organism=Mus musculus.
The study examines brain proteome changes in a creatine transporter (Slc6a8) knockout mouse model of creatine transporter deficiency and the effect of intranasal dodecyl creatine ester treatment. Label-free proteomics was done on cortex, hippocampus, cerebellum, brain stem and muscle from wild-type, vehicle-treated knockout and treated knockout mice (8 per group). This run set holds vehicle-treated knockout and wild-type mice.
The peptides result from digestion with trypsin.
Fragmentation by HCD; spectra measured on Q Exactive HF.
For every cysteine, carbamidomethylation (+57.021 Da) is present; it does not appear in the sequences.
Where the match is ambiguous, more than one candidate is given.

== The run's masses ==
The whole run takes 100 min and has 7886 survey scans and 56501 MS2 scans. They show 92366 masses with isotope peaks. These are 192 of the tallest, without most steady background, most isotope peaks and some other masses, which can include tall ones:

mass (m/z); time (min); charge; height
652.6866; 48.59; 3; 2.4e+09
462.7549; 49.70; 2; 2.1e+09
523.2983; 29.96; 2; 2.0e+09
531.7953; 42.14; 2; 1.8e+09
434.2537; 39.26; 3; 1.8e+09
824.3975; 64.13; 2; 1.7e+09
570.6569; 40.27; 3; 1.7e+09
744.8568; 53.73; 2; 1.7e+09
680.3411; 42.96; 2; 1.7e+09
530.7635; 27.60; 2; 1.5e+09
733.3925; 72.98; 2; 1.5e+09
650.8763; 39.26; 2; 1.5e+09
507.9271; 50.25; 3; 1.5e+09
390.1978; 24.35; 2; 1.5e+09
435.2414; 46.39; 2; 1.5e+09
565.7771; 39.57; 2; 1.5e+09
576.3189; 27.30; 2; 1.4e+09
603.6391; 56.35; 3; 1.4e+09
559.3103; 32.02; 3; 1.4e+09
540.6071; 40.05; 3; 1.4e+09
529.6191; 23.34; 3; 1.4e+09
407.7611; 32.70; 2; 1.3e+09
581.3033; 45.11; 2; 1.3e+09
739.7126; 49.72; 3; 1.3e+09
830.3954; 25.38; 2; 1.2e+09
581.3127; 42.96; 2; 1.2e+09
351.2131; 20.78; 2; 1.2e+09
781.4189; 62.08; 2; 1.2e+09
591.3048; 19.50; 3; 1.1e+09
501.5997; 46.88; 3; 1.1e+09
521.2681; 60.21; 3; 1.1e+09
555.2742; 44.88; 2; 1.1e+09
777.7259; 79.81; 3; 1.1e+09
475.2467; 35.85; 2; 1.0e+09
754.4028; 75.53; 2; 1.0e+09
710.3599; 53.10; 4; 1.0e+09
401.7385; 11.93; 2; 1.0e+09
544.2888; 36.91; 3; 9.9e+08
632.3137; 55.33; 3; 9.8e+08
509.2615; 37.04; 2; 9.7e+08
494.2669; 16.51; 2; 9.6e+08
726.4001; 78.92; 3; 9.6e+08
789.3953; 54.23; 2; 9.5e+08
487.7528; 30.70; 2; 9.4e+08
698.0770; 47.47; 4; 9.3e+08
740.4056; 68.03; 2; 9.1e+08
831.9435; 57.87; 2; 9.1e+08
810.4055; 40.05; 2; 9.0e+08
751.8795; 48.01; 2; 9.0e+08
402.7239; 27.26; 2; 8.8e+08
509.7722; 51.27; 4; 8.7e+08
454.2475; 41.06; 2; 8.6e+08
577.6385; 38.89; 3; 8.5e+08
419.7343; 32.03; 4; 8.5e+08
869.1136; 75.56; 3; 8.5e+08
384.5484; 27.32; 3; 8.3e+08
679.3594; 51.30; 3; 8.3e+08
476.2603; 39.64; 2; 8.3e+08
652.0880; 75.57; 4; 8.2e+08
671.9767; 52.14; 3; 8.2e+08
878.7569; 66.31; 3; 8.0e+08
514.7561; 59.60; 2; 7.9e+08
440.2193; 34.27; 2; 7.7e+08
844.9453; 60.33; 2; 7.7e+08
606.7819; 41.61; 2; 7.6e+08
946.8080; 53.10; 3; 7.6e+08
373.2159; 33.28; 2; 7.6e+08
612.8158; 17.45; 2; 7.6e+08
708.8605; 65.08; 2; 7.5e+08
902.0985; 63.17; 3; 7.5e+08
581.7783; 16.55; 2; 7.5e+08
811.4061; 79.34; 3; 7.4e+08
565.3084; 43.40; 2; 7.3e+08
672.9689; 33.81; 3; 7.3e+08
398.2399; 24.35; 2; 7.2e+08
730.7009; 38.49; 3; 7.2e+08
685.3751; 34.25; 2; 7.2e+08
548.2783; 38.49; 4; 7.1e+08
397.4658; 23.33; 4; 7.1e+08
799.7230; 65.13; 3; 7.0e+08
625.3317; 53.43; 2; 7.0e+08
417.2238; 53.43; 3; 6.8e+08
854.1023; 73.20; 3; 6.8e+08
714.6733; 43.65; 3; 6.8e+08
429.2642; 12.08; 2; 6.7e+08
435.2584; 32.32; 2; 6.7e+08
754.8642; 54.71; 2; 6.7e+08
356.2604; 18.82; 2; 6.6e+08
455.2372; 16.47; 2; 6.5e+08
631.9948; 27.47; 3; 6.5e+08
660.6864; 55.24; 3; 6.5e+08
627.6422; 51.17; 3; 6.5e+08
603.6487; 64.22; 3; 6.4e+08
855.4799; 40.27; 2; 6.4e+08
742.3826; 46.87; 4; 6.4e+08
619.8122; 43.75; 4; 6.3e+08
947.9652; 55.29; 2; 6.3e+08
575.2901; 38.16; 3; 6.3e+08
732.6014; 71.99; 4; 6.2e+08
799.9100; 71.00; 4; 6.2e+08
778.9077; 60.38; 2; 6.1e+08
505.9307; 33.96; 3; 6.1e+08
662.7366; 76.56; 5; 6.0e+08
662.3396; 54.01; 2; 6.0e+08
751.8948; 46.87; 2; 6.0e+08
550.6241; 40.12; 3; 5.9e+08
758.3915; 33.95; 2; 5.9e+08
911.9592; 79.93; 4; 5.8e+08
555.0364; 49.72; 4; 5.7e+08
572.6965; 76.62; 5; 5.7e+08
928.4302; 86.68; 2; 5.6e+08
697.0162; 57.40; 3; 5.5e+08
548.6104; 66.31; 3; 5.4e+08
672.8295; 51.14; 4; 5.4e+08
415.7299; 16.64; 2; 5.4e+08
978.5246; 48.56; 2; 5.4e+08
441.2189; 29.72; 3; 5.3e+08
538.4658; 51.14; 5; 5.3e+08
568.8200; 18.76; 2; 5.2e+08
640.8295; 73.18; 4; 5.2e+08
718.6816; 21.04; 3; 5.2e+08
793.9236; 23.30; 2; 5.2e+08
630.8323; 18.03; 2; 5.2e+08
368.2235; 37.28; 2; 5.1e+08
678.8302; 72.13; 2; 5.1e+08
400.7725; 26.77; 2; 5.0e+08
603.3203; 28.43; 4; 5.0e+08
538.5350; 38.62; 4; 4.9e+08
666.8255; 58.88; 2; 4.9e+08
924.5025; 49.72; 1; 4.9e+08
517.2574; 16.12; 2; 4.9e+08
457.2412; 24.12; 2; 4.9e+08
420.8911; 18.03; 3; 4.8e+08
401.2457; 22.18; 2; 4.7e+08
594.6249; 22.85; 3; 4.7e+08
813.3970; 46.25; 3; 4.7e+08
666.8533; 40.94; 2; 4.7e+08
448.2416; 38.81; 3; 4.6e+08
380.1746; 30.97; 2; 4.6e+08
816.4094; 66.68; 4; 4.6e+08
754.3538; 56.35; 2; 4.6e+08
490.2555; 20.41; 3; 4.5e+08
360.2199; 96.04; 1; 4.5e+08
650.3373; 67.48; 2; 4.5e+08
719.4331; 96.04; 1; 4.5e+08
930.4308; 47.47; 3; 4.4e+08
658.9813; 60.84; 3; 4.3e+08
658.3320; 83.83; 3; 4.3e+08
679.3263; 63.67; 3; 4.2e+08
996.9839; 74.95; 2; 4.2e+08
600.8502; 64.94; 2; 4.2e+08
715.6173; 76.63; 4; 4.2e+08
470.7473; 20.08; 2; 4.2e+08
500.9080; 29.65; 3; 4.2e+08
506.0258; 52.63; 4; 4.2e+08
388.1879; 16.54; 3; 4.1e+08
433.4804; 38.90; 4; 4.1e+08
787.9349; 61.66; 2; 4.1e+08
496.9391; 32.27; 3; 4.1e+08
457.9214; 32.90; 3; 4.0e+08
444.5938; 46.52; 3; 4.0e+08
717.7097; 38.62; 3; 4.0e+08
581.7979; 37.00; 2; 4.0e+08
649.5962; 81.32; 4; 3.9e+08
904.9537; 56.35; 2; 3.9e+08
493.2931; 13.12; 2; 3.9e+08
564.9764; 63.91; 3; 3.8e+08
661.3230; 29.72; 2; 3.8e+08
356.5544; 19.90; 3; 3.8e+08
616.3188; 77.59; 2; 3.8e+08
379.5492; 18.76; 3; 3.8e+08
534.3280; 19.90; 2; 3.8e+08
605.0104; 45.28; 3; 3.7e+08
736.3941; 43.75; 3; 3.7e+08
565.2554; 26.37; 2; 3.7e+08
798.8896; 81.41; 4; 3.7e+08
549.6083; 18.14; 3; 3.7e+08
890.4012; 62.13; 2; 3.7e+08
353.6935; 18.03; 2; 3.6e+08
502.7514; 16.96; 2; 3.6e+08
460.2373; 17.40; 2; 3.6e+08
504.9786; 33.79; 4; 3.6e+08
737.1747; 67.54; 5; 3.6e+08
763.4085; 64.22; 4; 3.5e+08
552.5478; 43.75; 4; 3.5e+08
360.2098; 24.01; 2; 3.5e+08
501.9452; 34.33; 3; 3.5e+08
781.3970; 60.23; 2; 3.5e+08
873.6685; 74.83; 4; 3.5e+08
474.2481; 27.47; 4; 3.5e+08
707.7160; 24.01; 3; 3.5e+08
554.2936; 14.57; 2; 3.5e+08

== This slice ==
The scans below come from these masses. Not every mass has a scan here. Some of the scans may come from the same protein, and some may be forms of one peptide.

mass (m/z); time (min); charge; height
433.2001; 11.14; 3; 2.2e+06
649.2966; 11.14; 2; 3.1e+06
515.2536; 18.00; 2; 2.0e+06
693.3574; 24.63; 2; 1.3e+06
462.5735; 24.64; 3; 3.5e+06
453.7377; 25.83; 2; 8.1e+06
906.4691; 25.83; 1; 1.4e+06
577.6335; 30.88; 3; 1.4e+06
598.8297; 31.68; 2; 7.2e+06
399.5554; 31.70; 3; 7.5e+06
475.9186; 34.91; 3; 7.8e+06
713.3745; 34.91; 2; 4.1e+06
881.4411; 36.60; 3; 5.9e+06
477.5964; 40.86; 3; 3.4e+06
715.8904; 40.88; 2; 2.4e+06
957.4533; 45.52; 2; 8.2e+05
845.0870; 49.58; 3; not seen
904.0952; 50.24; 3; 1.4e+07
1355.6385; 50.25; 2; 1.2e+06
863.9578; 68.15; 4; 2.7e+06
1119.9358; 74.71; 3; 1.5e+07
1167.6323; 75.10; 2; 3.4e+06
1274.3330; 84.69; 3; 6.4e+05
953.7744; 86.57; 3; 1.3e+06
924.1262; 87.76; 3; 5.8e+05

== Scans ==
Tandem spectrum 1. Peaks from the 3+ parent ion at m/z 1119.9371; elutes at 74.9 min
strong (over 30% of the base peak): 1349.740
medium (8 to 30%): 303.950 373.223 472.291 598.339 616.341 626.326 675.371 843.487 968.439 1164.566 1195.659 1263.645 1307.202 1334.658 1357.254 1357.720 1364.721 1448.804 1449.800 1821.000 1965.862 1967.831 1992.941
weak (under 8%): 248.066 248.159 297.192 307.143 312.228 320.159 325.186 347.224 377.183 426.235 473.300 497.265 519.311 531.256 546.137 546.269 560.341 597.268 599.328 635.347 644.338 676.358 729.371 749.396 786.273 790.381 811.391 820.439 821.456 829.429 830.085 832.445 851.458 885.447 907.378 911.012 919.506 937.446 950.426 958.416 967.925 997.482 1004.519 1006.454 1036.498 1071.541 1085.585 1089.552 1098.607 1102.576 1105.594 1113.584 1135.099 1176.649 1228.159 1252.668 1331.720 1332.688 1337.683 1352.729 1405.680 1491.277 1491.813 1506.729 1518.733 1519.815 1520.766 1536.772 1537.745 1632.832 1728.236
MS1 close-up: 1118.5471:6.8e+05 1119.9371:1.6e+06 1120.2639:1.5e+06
Peptide call: YGVGPGITSASVVAN(+0.98)YPFKVPGPPGTPQVTAVTK
Est. probability: 0.85
Source protein: Titin (Ttn, A2ASS6)
Ions assigned:
ion	m/z
y2	248.159
y3	347.224
y5	519.311
y8	843.487
y11	1098.607
y12	1195.659
y12^2	598.339
y13	1252.668
y14	1349.740
y14^2	675.371
y15	1448.804
y18	1821.000
y18^2	911.012
y21^2	1085.585
y22^2	1135.099
y24^2	1228.159
y26^2	1307.202
y27^2	1357.720
y30^2	1491.277
y31^2	1519.815
b3	320.159
b4	377.183
b6	531.256
b7	644.338
b12	1089.552
b16	1537.745
y14-H2O	1331.720
b7-H2O	626.326
b10-H2O	885.447
b12-H2O	1071.541
a7	616.341
PQV internal	325.186
PFK internal	373.223
TPQV internal	426.235
PFKV internal	472.291
y15 isotope	1449.800

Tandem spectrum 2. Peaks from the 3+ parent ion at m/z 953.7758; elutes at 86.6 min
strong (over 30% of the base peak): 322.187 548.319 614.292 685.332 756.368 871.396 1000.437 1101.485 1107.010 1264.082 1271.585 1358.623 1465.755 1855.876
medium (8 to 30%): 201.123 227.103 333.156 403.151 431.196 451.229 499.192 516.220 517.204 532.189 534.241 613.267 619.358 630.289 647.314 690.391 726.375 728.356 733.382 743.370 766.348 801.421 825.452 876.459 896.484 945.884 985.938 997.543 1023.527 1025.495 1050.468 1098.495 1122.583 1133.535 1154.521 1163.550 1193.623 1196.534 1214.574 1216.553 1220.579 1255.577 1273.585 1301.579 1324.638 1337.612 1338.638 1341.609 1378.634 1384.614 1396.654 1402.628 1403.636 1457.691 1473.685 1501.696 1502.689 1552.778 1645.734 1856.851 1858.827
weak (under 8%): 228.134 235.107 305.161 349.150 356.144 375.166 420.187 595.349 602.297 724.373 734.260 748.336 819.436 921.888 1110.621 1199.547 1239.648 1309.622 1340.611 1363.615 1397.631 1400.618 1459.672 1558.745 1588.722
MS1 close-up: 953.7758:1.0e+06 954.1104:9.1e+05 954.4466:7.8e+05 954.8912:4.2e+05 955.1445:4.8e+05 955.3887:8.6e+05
Peptide call: ANFSNILENEFTVSGLTEDAAYEFR, carrying a sodium ion in place of a proton (+21.982 Da) at an undetermined site
Est. probability: 0.90
Source protein: Titin (Ttn, A2ASS6)
Ions assigned:
ion	m/z
y2	322.187
y3	451.229
y4	614.292
y5	685.332
y6	756.368
y7	871.396
y8	1000.437
y9	1101.485
y10	1214.574
y11	1271.585
y12	1358.623
y13	1457.691
y14	1558.745
y16	1856.851
y17^2	985.938
y18^2	1050.468
y19^2	1107.010
y20^2	1163.550
y21^2	1220.579
y22^2	1264.082
y23^2	1337.612
b3	333.156
b4	420.187
b5	534.241
b6	647.314
b10	1154.521
b11	1301.579
b12	1402.628
b13	1501.696
b14	1588.722
b15	1645.734
y12-H2O	1340.611
y12-NH3	1341.609
y19-NH3^2	1098.495
y22-NH3^2	1255.577
b5-H2O	516.220
b5-NH3	517.204
b6-NH3	630.289
b7-NH3	743.370
b12-H2O	1384.614
a3	305.161
a11	1273.585
TV internal	201.123
NI internal	228.134
FS internal	235.107
NFS internal	349.150
b12 isotope	1403.636
b13 isotope	1502.689

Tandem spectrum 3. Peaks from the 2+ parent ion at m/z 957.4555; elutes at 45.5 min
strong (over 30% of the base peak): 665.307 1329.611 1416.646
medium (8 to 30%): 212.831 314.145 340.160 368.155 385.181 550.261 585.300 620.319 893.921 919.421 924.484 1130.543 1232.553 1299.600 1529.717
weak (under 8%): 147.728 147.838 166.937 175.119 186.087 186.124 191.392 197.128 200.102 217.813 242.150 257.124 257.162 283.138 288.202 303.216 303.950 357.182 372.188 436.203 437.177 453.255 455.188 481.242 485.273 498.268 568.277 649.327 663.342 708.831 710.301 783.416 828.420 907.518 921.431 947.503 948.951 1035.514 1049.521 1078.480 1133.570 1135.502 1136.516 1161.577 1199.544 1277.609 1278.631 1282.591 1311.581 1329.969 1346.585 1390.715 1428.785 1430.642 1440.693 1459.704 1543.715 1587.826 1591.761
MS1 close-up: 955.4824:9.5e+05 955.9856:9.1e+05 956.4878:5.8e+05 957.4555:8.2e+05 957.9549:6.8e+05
Peptide call: NAAGAISPPSEPSDAITCR
Est. probability: 0.99
Source protein: Titin (Ttn, A2ASS6)
Ions assigned:
ion	m/z
y1	175.119
y3	436.203
y5	620.319
y8	919.421
y10	1135.502
y11	1232.553
y12	1329.611
y12^2	665.307
y13	1416.646
y13^2	708.831
y14	1529.717
b2	186.087
b3	257.124
b4	314.145
b5	385.181
b6	498.268
b7	585.300
y12-H2O	1311.581
b5-NH3	368.155
b6-NH3	481.242
b7-NH3	568.277
precursor-NH3^2	948.951
AAG internal	200.102
GAI internal	242.150
y10 isotope	1136.516
Probable second peptide in the scan: KGADIMYTGTLDCWRK (2+), giving b2 186.124, b3 257.162, y2 303.216, b4 372.188, b5 485.273, y4 649.327

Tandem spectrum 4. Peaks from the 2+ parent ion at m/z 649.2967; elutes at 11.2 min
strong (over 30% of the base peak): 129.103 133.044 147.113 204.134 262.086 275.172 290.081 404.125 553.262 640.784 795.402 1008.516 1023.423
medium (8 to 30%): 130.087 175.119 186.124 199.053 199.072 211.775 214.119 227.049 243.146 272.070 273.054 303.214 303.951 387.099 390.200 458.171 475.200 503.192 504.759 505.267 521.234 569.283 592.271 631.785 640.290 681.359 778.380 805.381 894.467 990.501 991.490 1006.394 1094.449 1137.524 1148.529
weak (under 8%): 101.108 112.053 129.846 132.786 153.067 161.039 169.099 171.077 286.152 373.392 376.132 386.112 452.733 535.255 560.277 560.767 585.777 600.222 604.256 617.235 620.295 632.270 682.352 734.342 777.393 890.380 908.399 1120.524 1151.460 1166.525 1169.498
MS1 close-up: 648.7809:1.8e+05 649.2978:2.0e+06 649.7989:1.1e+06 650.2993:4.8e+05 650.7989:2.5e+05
Peptide call: CENVNKYDAGK
Est. probability: 0.99
Source protein: Titin (Ttn, A2ASS6)
Ions assigned:
ion	m/z
y1	147.113
y2	204.134
y3	275.172
y4	390.200
y5	553.262
y6	681.359
y7	795.402
y8	894.467
y9	1008.516
y9^2	504.759
y10^2	569.283
b2	290.081
b3	404.125
b4	503.192
b5	617.235
b7	908.399
b8	1023.423
b9	1094.449
y1-H2O	129.103
y1-NH3	130.087
y2-H2O	186.124
y5-H2O	535.255
y7-H2O	777.393
y7-NH3	778.380
y9-H2O	990.501
y9-NH3	991.490
y10-NH3	1120.524
y10-H2O^2	560.277
y10-NH3^2	560.767
b2-H2O	272.070
b3-H2O	386.112
b3-NH3	387.099
b7-H2O	890.380
b8-NH3	1006.394
a1	133.044
a2	262.086
a3	376.132
a4	475.200
precursor-H2O^2	640.290
precursor-NH3^2	640.784
NV internal	214.119
NK internal	243.146
NKYD internal	521.234
imm. K	101.108

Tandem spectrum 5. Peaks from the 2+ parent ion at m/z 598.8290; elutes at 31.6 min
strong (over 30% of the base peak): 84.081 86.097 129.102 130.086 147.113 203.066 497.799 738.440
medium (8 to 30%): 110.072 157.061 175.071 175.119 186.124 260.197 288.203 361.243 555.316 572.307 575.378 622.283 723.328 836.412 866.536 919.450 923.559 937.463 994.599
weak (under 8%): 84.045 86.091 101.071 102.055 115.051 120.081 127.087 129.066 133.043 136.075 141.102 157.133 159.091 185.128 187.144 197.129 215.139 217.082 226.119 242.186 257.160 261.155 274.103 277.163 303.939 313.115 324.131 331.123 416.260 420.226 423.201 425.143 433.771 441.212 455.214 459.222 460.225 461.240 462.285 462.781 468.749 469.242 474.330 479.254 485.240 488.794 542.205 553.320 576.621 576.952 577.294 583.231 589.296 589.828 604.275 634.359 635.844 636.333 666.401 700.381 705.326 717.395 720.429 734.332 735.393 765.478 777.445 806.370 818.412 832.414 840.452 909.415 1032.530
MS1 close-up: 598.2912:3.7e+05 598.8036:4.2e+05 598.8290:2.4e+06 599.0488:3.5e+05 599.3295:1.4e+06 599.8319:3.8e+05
Peptide call: SDAGKYTITLK
Est. probability: 0.99
Source protein: Titin (Ttn, A2ASS6)
Ions assigned:
ion	m/z
y1	147.113
y2	260.197
y3	361.243
y4	474.330
y5	575.378
y6	738.440
y7	866.536
y7^2	433.771
y8	923.559
y8^2	462.285
y9	994.599
y9^2	497.799
y10^2	555.316
b2	203.066
b3	274.103
b4	331.123
b5	459.222
b6	622.283
b7	723.328
b8	836.412
b9	937.463
b9^2	469.242
y1-H2O	129.102
y1-NH3	130.086
y2-H2O	242.186
y6-H2O	720.429
y9-H2O^2	488.794
b4-H2O	313.115
b5-H2O	441.212
b6-H2O	604.275
b7-H2O	705.326
b8-H2O	818.412
b9-H2O	919.450
b9-H2O^2	460.225
b10-H2O	1032.530
a2	175.071
precursor-H2O^2	589.828
AG-CO internal	101.071
AG internal	129.066
GK internal	186.124
TI-CO internal	187.144
TI-H2O internal	197.129
TI internal	215.139
AGK internal	257.160
AGKY internal	420.226
YTIT internal	479.254
imm. K-NH3	84.081
imm. L/I	86.097
imm. Y	136.075

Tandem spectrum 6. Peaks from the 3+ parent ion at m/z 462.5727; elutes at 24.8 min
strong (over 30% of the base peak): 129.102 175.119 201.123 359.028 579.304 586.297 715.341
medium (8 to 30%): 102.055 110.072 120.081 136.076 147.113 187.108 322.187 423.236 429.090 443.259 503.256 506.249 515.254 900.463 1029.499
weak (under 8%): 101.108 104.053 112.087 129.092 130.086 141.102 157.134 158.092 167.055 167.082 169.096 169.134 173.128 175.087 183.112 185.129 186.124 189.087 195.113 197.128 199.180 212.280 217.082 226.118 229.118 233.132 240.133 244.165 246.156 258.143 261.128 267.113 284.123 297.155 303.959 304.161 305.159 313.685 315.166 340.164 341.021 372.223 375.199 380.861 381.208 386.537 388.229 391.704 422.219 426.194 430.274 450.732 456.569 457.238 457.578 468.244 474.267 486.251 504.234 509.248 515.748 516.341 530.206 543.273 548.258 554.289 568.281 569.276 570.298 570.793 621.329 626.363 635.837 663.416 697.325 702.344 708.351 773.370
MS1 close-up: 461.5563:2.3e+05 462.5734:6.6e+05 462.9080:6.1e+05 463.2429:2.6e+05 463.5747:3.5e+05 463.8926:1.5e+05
Peptide call: DLKEGKEYTFR
Est. probability: 0.99
Source protein: Titin (Ttn, A2ASS6)
Ions assigned:
ion	m/z
y1	175.119
y2	322.187
y3	423.236
y4	586.297
y5	715.341
y6^2	422.219
y7	900.463
y7^2	450.732
y8	1029.499
y8^2	515.254
y9^2	579.304
y9^3	386.537
y10^2	635.837
b2	229.118
b4	486.251
b5	543.273
y1-NH3	158.092
y2-NH3	305.159
y4-H2O	568.281
y4-NH3	569.276
y5-H2O	697.325
y8-H2O^2	506.249
y9-H2O^2	570.298
y9-NH3^2	570.793
b4-H2O	468.244
b7-H2O^2	391.704
a2	201.123
precursor-H2O^3	456.569
GK internal	186.124
KE-H2O internal	240.133
KE internal	258.143
KEG-H2O internal	297.155
KEG internal	315.166
KEGK internal	443.259
imm. K	101.108
imm. E	102.055
imm. R-NH3	112.087
imm. F	120.081
imm. Y	136.076

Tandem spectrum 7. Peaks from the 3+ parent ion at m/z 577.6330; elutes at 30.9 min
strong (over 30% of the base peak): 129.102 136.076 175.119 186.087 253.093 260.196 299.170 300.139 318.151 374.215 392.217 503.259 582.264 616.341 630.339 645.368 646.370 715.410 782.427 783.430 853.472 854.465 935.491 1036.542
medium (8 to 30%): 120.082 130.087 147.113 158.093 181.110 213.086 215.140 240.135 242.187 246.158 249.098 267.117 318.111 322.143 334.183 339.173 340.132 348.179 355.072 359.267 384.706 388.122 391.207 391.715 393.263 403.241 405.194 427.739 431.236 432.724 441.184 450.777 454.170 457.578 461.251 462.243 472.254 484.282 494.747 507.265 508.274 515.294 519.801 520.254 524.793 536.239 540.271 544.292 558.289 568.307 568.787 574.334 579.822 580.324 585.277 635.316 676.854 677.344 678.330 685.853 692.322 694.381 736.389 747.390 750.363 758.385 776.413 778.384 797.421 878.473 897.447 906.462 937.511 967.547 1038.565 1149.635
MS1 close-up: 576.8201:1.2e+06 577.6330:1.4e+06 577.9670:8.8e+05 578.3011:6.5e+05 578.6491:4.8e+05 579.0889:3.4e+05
Peptide call: HDGGSKITGYVIEAQR
Est. probability: 0.99
Source protein: Titin (Ttn, A2ASS6)
Ions assigned:
ion	m/z
y1	175.119
y3	374.215
y4	503.259
y5	616.341
y6	715.410
y7	878.473
y8	935.491
y9	1036.542
y10	1149.635
y15^2	797.421
b2	253.093
b5	454.170
b6	582.264
b7^2	348.179
y1-NH3	158.093
b7-H2O	677.344
b7-H2O^2	339.173
b8-H2O	778.384
imm. Y	136.076
Probable second peptide in the scan: NALAHALQSAR (2+), giving b2 186.087, y2 246.158, b3 299.170, b5 507.265, y5 574.334, y6 645.368, y7 782.427

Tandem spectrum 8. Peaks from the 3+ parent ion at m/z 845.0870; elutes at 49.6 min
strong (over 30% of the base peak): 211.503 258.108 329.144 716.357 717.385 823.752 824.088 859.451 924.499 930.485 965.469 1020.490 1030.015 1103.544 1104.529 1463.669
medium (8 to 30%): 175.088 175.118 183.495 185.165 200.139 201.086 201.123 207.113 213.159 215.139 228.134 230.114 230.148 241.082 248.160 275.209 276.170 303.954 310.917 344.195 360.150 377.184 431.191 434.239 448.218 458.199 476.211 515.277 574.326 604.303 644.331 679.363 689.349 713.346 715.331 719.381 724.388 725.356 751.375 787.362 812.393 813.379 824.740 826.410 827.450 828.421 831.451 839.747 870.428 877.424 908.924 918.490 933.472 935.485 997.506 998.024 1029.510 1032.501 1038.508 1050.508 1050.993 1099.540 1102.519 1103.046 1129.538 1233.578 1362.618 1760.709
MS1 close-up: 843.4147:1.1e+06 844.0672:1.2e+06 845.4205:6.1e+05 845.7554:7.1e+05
Peptide call: AGEAFKLEADVSGRPPPTM(+15.99)EWTK
Est. probability: 0.90
Source protein: Titin (Ttn, A2ASS6)
Ions assigned:
ion	m/z
y2	248.160
y3	434.239
y9	1102.519
y13^2	751.375
y16^2	908.924
y17^2	965.469
y18^2	1029.510
y19^2	1103.046
b3	258.108
b4	329.144
b5	476.211
b6	604.303
b7	717.385
b10	1032.501
b14^2	716.357
b20^2	1050.508
y2-H2O	230.148
y17-CH4SO^2	933.472
b5-H2O	458.199
b8-H2O	828.421
a3	230.114
a5	448.218
precursor-CH4SO^3	823.752
precursor-CH4SO^3 isotope	824.088
y18^2 isotope	1030.015

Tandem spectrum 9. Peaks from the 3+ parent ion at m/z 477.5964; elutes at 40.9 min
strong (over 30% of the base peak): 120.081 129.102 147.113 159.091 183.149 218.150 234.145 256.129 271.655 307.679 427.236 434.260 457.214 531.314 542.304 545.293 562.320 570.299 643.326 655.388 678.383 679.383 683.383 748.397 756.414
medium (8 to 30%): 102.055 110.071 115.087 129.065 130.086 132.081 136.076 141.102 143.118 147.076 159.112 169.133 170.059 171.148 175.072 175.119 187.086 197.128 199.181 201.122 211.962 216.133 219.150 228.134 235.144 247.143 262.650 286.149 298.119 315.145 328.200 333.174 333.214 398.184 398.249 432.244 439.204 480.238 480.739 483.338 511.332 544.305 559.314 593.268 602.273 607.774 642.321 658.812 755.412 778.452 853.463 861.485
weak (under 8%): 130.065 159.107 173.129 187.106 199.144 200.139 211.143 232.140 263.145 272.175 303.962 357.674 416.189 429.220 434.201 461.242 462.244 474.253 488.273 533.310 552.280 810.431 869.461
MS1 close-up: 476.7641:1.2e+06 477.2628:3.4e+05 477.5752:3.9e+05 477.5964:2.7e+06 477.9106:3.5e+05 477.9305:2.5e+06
Peptide call: ERNGILWQTVSK
Est. probability: 0.99
Source protein: Titin (Ttn, A2ASS6)
Ions assigned:
ion	m/z
y1	147.113
y2	234.145
y3	333.214
y4	434.260
y5	562.320
y6	748.397
y7	861.485
b2	286.149
b4	457.214
b5	570.299
b6	683.383
b7	869.461
y1-H2O	129.102
y1-NH3	130.086
y2-H2O	216.133
y5-H2O	544.305
y5-NH3	545.293
b4-H2O	439.204
a1	102.055
a4	429.220
a5	542.304
a6	655.388
WQT-H2O internal	398.184
WQT internal	416.189
imm. W	159.091
Probable second peptide in the scan: SSVFVVDAK (2+), giving b2 175.072, y2 218.150, y3 333.174, y4 432.244, y5 531.314, y6 678.383

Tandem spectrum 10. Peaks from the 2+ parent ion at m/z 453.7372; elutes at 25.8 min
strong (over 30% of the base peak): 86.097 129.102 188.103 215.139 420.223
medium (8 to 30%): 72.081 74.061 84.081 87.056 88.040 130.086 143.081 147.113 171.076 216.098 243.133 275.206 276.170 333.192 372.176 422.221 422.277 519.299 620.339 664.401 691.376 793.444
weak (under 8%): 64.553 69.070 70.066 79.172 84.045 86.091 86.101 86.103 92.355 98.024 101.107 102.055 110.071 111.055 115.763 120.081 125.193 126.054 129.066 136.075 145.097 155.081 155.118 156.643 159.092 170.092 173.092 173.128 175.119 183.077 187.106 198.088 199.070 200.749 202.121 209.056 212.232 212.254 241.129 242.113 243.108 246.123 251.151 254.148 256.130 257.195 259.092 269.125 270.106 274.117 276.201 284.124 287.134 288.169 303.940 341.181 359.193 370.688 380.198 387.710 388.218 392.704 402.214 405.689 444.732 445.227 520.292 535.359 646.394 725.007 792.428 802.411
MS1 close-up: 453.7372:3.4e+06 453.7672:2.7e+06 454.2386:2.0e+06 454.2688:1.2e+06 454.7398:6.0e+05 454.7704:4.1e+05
Peptide call: NTATVSWK
Est. probability: 0.99
Source protein: Titin (Ttn, A2ASS6)
Ions assigned:
ion	m/z
y1	147.113
y2	333.192
y3	420.223
y5	620.339
y6	691.376
y7	792.428
b2	216.098
b3	287.134
y1-H2O	129.102
y1-NH3	130.086
y3-H2O	402.214
y7-H2O^2	387.710
b2-H2O	198.088
b2-NH3	199.070
b3-H2O	269.125
b3-NH3	270.106
a1	87.056
a2	188.103
precursor-H2O^2	444.732
precursor-NH3^2	445.227
ATVS internal	359.193
imm. V	72.081
imm. T	74.061
imm. K-NH3	84.081
imm. K	101.107
imm. W	159.092
Probable second peptide in the scan: IEEIFKK (2+), giving b2 243.133, y2 275.206, b3 372.176, y3 422.277, y4 535.359, y5 664.401, y6 793.444

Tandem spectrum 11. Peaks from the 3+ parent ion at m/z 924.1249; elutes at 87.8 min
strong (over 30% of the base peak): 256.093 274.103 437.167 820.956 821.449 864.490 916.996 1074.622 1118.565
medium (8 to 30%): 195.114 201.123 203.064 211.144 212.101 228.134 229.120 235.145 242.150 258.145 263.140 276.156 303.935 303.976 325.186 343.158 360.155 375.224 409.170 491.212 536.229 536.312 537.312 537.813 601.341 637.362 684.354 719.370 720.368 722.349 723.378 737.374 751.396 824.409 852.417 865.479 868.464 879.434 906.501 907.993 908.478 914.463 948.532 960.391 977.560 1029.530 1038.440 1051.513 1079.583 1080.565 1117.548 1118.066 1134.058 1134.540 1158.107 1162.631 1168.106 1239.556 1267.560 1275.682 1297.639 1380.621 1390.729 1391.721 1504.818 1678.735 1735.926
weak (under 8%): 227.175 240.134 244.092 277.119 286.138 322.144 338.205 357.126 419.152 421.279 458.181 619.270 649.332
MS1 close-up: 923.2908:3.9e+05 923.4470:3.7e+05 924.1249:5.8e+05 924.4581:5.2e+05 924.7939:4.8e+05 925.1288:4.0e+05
Peptide call: unassigned

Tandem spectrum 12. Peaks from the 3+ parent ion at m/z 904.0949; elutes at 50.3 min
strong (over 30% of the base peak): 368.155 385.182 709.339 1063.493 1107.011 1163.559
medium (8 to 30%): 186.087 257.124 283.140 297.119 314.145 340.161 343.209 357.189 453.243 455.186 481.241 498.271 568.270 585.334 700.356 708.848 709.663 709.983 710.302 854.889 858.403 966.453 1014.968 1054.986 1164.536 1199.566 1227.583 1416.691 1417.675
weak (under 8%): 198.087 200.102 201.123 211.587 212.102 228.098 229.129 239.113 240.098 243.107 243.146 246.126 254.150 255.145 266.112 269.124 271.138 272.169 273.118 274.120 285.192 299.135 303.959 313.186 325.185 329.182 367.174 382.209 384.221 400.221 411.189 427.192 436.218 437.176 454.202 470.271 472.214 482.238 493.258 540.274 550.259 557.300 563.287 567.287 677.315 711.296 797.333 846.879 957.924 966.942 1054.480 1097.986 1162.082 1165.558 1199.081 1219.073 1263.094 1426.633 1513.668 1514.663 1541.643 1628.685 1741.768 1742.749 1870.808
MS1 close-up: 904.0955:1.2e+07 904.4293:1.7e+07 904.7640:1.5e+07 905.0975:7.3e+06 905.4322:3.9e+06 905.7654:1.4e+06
Against scan 3, the neutral mass is about 796.37 Da heavier. Recurring here: that scan's b2, b3, b4, b5 and b6. Shifted by that mass, divided by the ion's charge: scan 3's y5 to 1416.691 (y12 here), y13^2 to 1107.011 (y20^2 here).
Peptide call: NAAGAISPPSEPSDAITCRDDLEAPR
Est. probability: 0.99
Source protein: Titin (Ttn, A2ASS6)
Ions assigned:
ion	m/z
y2	272.169
y3	343.209
y5	585.334
y6	700.356
y12	1416.691
y12^2	708.848
y15^2	858.403
y17^2	966.453
y18^2	1014.968
y20^2	1107.011
y21^2	1163.559
y22^2	1199.081
y23^2	1227.583
y24^2	1263.094
b2	186.087
b3	257.124
b4	314.145
b5	385.182
b6	498.271
y2-NH3	255.145
y17-NH3^2	957.924
y19-NH3^2	1054.986
y23-NH3^2	1219.073
b3-H2O	239.113
b3-NH3	240.098
b4-NH3	297.119
b5-H2O	367.174
b5-NH3	368.155
b6-NH3	481.241
b7-H2O	567.287
b7-NH3	568.270
b21-H2O^2	1054.480
a3	229.129
a5	357.189
a6	470.271
AAG internal	200.102
IS internal	201.123
AAGA internal	271.138
AGAI internal	313.186
GAIS internal	329.182
PPSE internal	411.189

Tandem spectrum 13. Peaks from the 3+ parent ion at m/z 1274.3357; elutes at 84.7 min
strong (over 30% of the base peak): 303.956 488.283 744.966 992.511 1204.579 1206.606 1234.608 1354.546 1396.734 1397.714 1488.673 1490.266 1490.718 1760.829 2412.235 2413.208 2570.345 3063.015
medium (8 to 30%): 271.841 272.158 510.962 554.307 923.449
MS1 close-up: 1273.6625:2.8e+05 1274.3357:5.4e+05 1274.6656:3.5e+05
Peptide call: ISAINDAGVGEPAVIPNVEIVEKEVAPDFELDAELR isolated at M+2
Est. probability: 0.55
Source protein: Titin (Ttn, A2ASS6), if the peptide is right
Ions assigned:
ion	m/z
y4	488.283
y8	992.511
y10	1204.579
y21	2412.235
y21^2	1206.606
y25^2	1396.734
b3	272.158

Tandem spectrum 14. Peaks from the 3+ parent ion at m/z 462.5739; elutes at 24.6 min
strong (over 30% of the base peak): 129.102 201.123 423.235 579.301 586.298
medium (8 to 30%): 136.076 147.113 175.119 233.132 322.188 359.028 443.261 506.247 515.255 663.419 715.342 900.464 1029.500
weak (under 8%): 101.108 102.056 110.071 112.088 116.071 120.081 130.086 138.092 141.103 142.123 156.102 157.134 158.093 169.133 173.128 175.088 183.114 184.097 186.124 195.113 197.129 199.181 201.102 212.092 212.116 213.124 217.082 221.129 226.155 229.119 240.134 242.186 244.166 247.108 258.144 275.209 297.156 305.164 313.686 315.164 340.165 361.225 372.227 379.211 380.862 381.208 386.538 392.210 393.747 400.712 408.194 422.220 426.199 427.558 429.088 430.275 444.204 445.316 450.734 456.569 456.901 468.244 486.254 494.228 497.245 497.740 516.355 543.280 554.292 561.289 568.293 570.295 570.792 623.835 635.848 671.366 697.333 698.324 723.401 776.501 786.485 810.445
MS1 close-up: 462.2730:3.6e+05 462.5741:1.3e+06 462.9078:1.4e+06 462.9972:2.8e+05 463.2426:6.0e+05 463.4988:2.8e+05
The same precursor as scan 6 and at about the same time. The peaks in common include that scan's y6^2, y7, y7^2, y8, y8^2, y9^2, y9^3 and y10^2.
Peptide call: DLKEGKEYTFR
Est. probability: 0.99
Source protein: Titin (Ttn, A2ASS6)
Ions assigned:
ion	m/z
y1	175.119
y2	322.188
y3	423.235
y4	586.298
y5	715.342
y6^2	422.220
y7	900.464
y7^2	450.734
y8	1029.500
y8^2	515.255
y9^2	579.301
y9^3	386.538
y10^2	635.848
b2	229.119
b4	486.254
b5	543.280
b6	671.366
b7^2	400.712
y1-NH3	158.093
y2-NH3	305.164
y4-H2O	568.293
y5-H2O	697.333
y8-H2O^2	506.247
y9-H2O^2	570.295
y9-NH3^2	570.792
b4-H2O	468.244
a2	201.123
precursor-H2O^3	456.569
precursor-NH3^3	456.901
GK internal	186.124
KE-H2O internal	240.134
LK internal	242.186
KE internal	258.144
KEG-H2O internal	297.156
KEG internal	315.164
KEGK internal	443.261
imm. K	101.108
imm. E	102.056
imm. R-NH3	112.088
imm. F	120.081
imm. Y	136.076

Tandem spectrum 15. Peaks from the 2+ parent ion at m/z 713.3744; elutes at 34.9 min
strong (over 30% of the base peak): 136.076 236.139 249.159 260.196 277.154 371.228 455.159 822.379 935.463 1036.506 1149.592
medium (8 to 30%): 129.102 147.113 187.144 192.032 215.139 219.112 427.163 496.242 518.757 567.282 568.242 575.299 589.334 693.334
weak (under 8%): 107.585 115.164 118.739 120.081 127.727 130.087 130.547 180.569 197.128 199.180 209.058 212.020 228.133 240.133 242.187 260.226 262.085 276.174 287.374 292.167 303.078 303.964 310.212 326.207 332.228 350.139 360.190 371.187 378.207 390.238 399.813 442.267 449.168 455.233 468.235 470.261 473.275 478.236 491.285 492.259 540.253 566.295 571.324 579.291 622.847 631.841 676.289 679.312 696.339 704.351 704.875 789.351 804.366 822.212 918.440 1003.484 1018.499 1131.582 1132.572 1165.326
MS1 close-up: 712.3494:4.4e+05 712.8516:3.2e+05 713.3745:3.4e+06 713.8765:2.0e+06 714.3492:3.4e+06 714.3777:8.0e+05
Peptide call: YILTLENSCGKK
Est. probability: 0.99
Source protein: Titin (Ttn, A2ASS6)
Ions assigned:
ion	m/z
y1	147.113
y3	332.228
y4	492.259
y5	579.291
y6	693.334
y7	822.379
y8	935.463
y8^2	468.235
y9	1036.506
y9^2	518.757
y10	1149.592
y10^2	575.299
y11^2	631.841
b2	277.154
b3	390.238
b4	491.285
y1-H2O	129.102
y1-NH3	130.087
y7-H2O	804.366
y8-NH3	918.440
y9-H2O	1018.499
y10-H2O	1131.582
y10-NH3	1132.572
y10-H2O^2	566.295
b4-H2O	473.275
a2	249.159
LT-CO internal	187.144
LT-H2O internal	197.128
LT internal	215.139
imm. Y	136.076

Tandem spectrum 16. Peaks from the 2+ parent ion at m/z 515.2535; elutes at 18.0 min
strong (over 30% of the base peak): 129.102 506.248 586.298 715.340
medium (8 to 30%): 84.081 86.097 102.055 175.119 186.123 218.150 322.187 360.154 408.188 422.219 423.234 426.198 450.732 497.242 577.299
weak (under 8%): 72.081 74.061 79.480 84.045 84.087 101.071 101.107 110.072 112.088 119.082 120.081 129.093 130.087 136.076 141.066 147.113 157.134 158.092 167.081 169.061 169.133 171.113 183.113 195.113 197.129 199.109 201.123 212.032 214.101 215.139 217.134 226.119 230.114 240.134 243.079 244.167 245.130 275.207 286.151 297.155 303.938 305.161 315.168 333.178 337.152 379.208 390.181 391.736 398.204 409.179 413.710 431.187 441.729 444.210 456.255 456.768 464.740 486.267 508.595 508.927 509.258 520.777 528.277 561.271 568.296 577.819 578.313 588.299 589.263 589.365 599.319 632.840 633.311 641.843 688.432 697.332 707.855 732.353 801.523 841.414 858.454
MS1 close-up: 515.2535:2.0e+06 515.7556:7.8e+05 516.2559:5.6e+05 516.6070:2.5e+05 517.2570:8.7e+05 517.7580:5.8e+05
Against scan 6, this peptide measures about 356.20 Da lighter. Shared peaks include scan 6's y1, y2, y3, y4, y5, y6^2 and y7^2.
Peptide call: EGKEYTFR
Est. probability: 0.99
Source protein: Titin (Ttn, A2ASS6)
Ions assigned:
ion	m/z
y1	175.119
y2	322.187
y3	423.234
y4	586.298
y5	715.340
y6^2	422.219
y7^2	450.732
b3	315.168
b4	444.210
y1-NH3	158.092
y2-NH3	305.161
y5-H2O	697.332
y6-NH3^2	413.710
y7-H2O^2	441.729
b2-H2O	169.061
b3-H2O	297.155
b4-H2O	426.198
b5-H2O	589.263
a1	102.055
precursor-H2O^2	506.248
GK internal	186.123
imm. T	74.061
imm. E-H2O	84.045
imm. K-NH3	84.081
imm. K	101.107
imm. R-NH3	112.088
imm. F	120.081
imm. Y	136.076
Probable second peptide in the scan: ERIEAQNKPFDAK (3+), giving y1 147.113, y2 218.150, b2 286.151, y3 333.178, b4 528.277, y5 577.299, b7 841.414

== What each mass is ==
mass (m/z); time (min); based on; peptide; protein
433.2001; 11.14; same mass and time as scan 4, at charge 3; CENVNKYDAGK; Ttn
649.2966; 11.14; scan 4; CENVNKYDAGK; Ttn
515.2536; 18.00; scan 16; EGKEYTFR; Ttn
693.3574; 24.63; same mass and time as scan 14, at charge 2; DLKEGKEYTFR; Ttn
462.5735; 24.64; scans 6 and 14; DLKEGKEYTFR; Ttn
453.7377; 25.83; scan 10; NTATVSWK; Ttn
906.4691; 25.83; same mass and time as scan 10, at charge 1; NTATVSWK; Ttn
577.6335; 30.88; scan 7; HDGGSKITGYVIEAQR; Ttn
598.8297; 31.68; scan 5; SDAGKYTITLK; Ttn
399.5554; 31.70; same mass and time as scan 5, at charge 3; SDAGKYTITLK; Ttn
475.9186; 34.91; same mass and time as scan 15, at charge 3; YILTLENSCGKK; Ttn
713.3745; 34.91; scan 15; YILTLENSCGKK; Ttn
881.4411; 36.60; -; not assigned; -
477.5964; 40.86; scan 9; ERNGILWQTVSK; Ttn
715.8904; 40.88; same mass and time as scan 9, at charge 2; ERNGILWQTVSK; Ttn
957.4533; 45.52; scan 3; NAAGAISPPSEPSDAITCR; Ttn
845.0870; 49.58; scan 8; AGEAFKLEADVSGRPPPTM(+15.99)EWTK; Ttn
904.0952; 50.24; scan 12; NAAGAISPPSEPSDAITCRDDLEAPR; Ttn
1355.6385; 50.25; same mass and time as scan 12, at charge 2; NAAGAISPPSEPSDAITCRDDLEAPR; Ttn
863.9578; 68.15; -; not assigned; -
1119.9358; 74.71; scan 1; YGVGPGITSASVVAN(+0.98)YPFKVPGPPGTPQVTAVTK; Ttn
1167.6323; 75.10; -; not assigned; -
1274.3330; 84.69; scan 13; ISAINDAGVGEPAVIPNVEIVEKEVAPDFELDAELR isolated at M+2 (uncertain); Ttn, if the peptide is right
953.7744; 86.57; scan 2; ANFSNILENEFTVSGLTEDAAYEFR with a sodium ion in place of a proton (+21.982 Da) (unlocalised); Ttn
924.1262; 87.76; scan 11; not assigned; -

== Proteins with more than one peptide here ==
- Scans 1, 2, 3, 4, 5, 6, 7, 8, 9, 10, 12, 14, 15 and 16: 13 peptides of Titin (Ttn, A2ASS6). These scans cover residues 21542-21564, 21733-21743, 21837-21847, 22375-22382, 22779-22794, 23028-23061, 23088-23099, 23195-23219, 23224-23249 and 23264-23286 of its 35213 residues. Scan 13 may belong here too.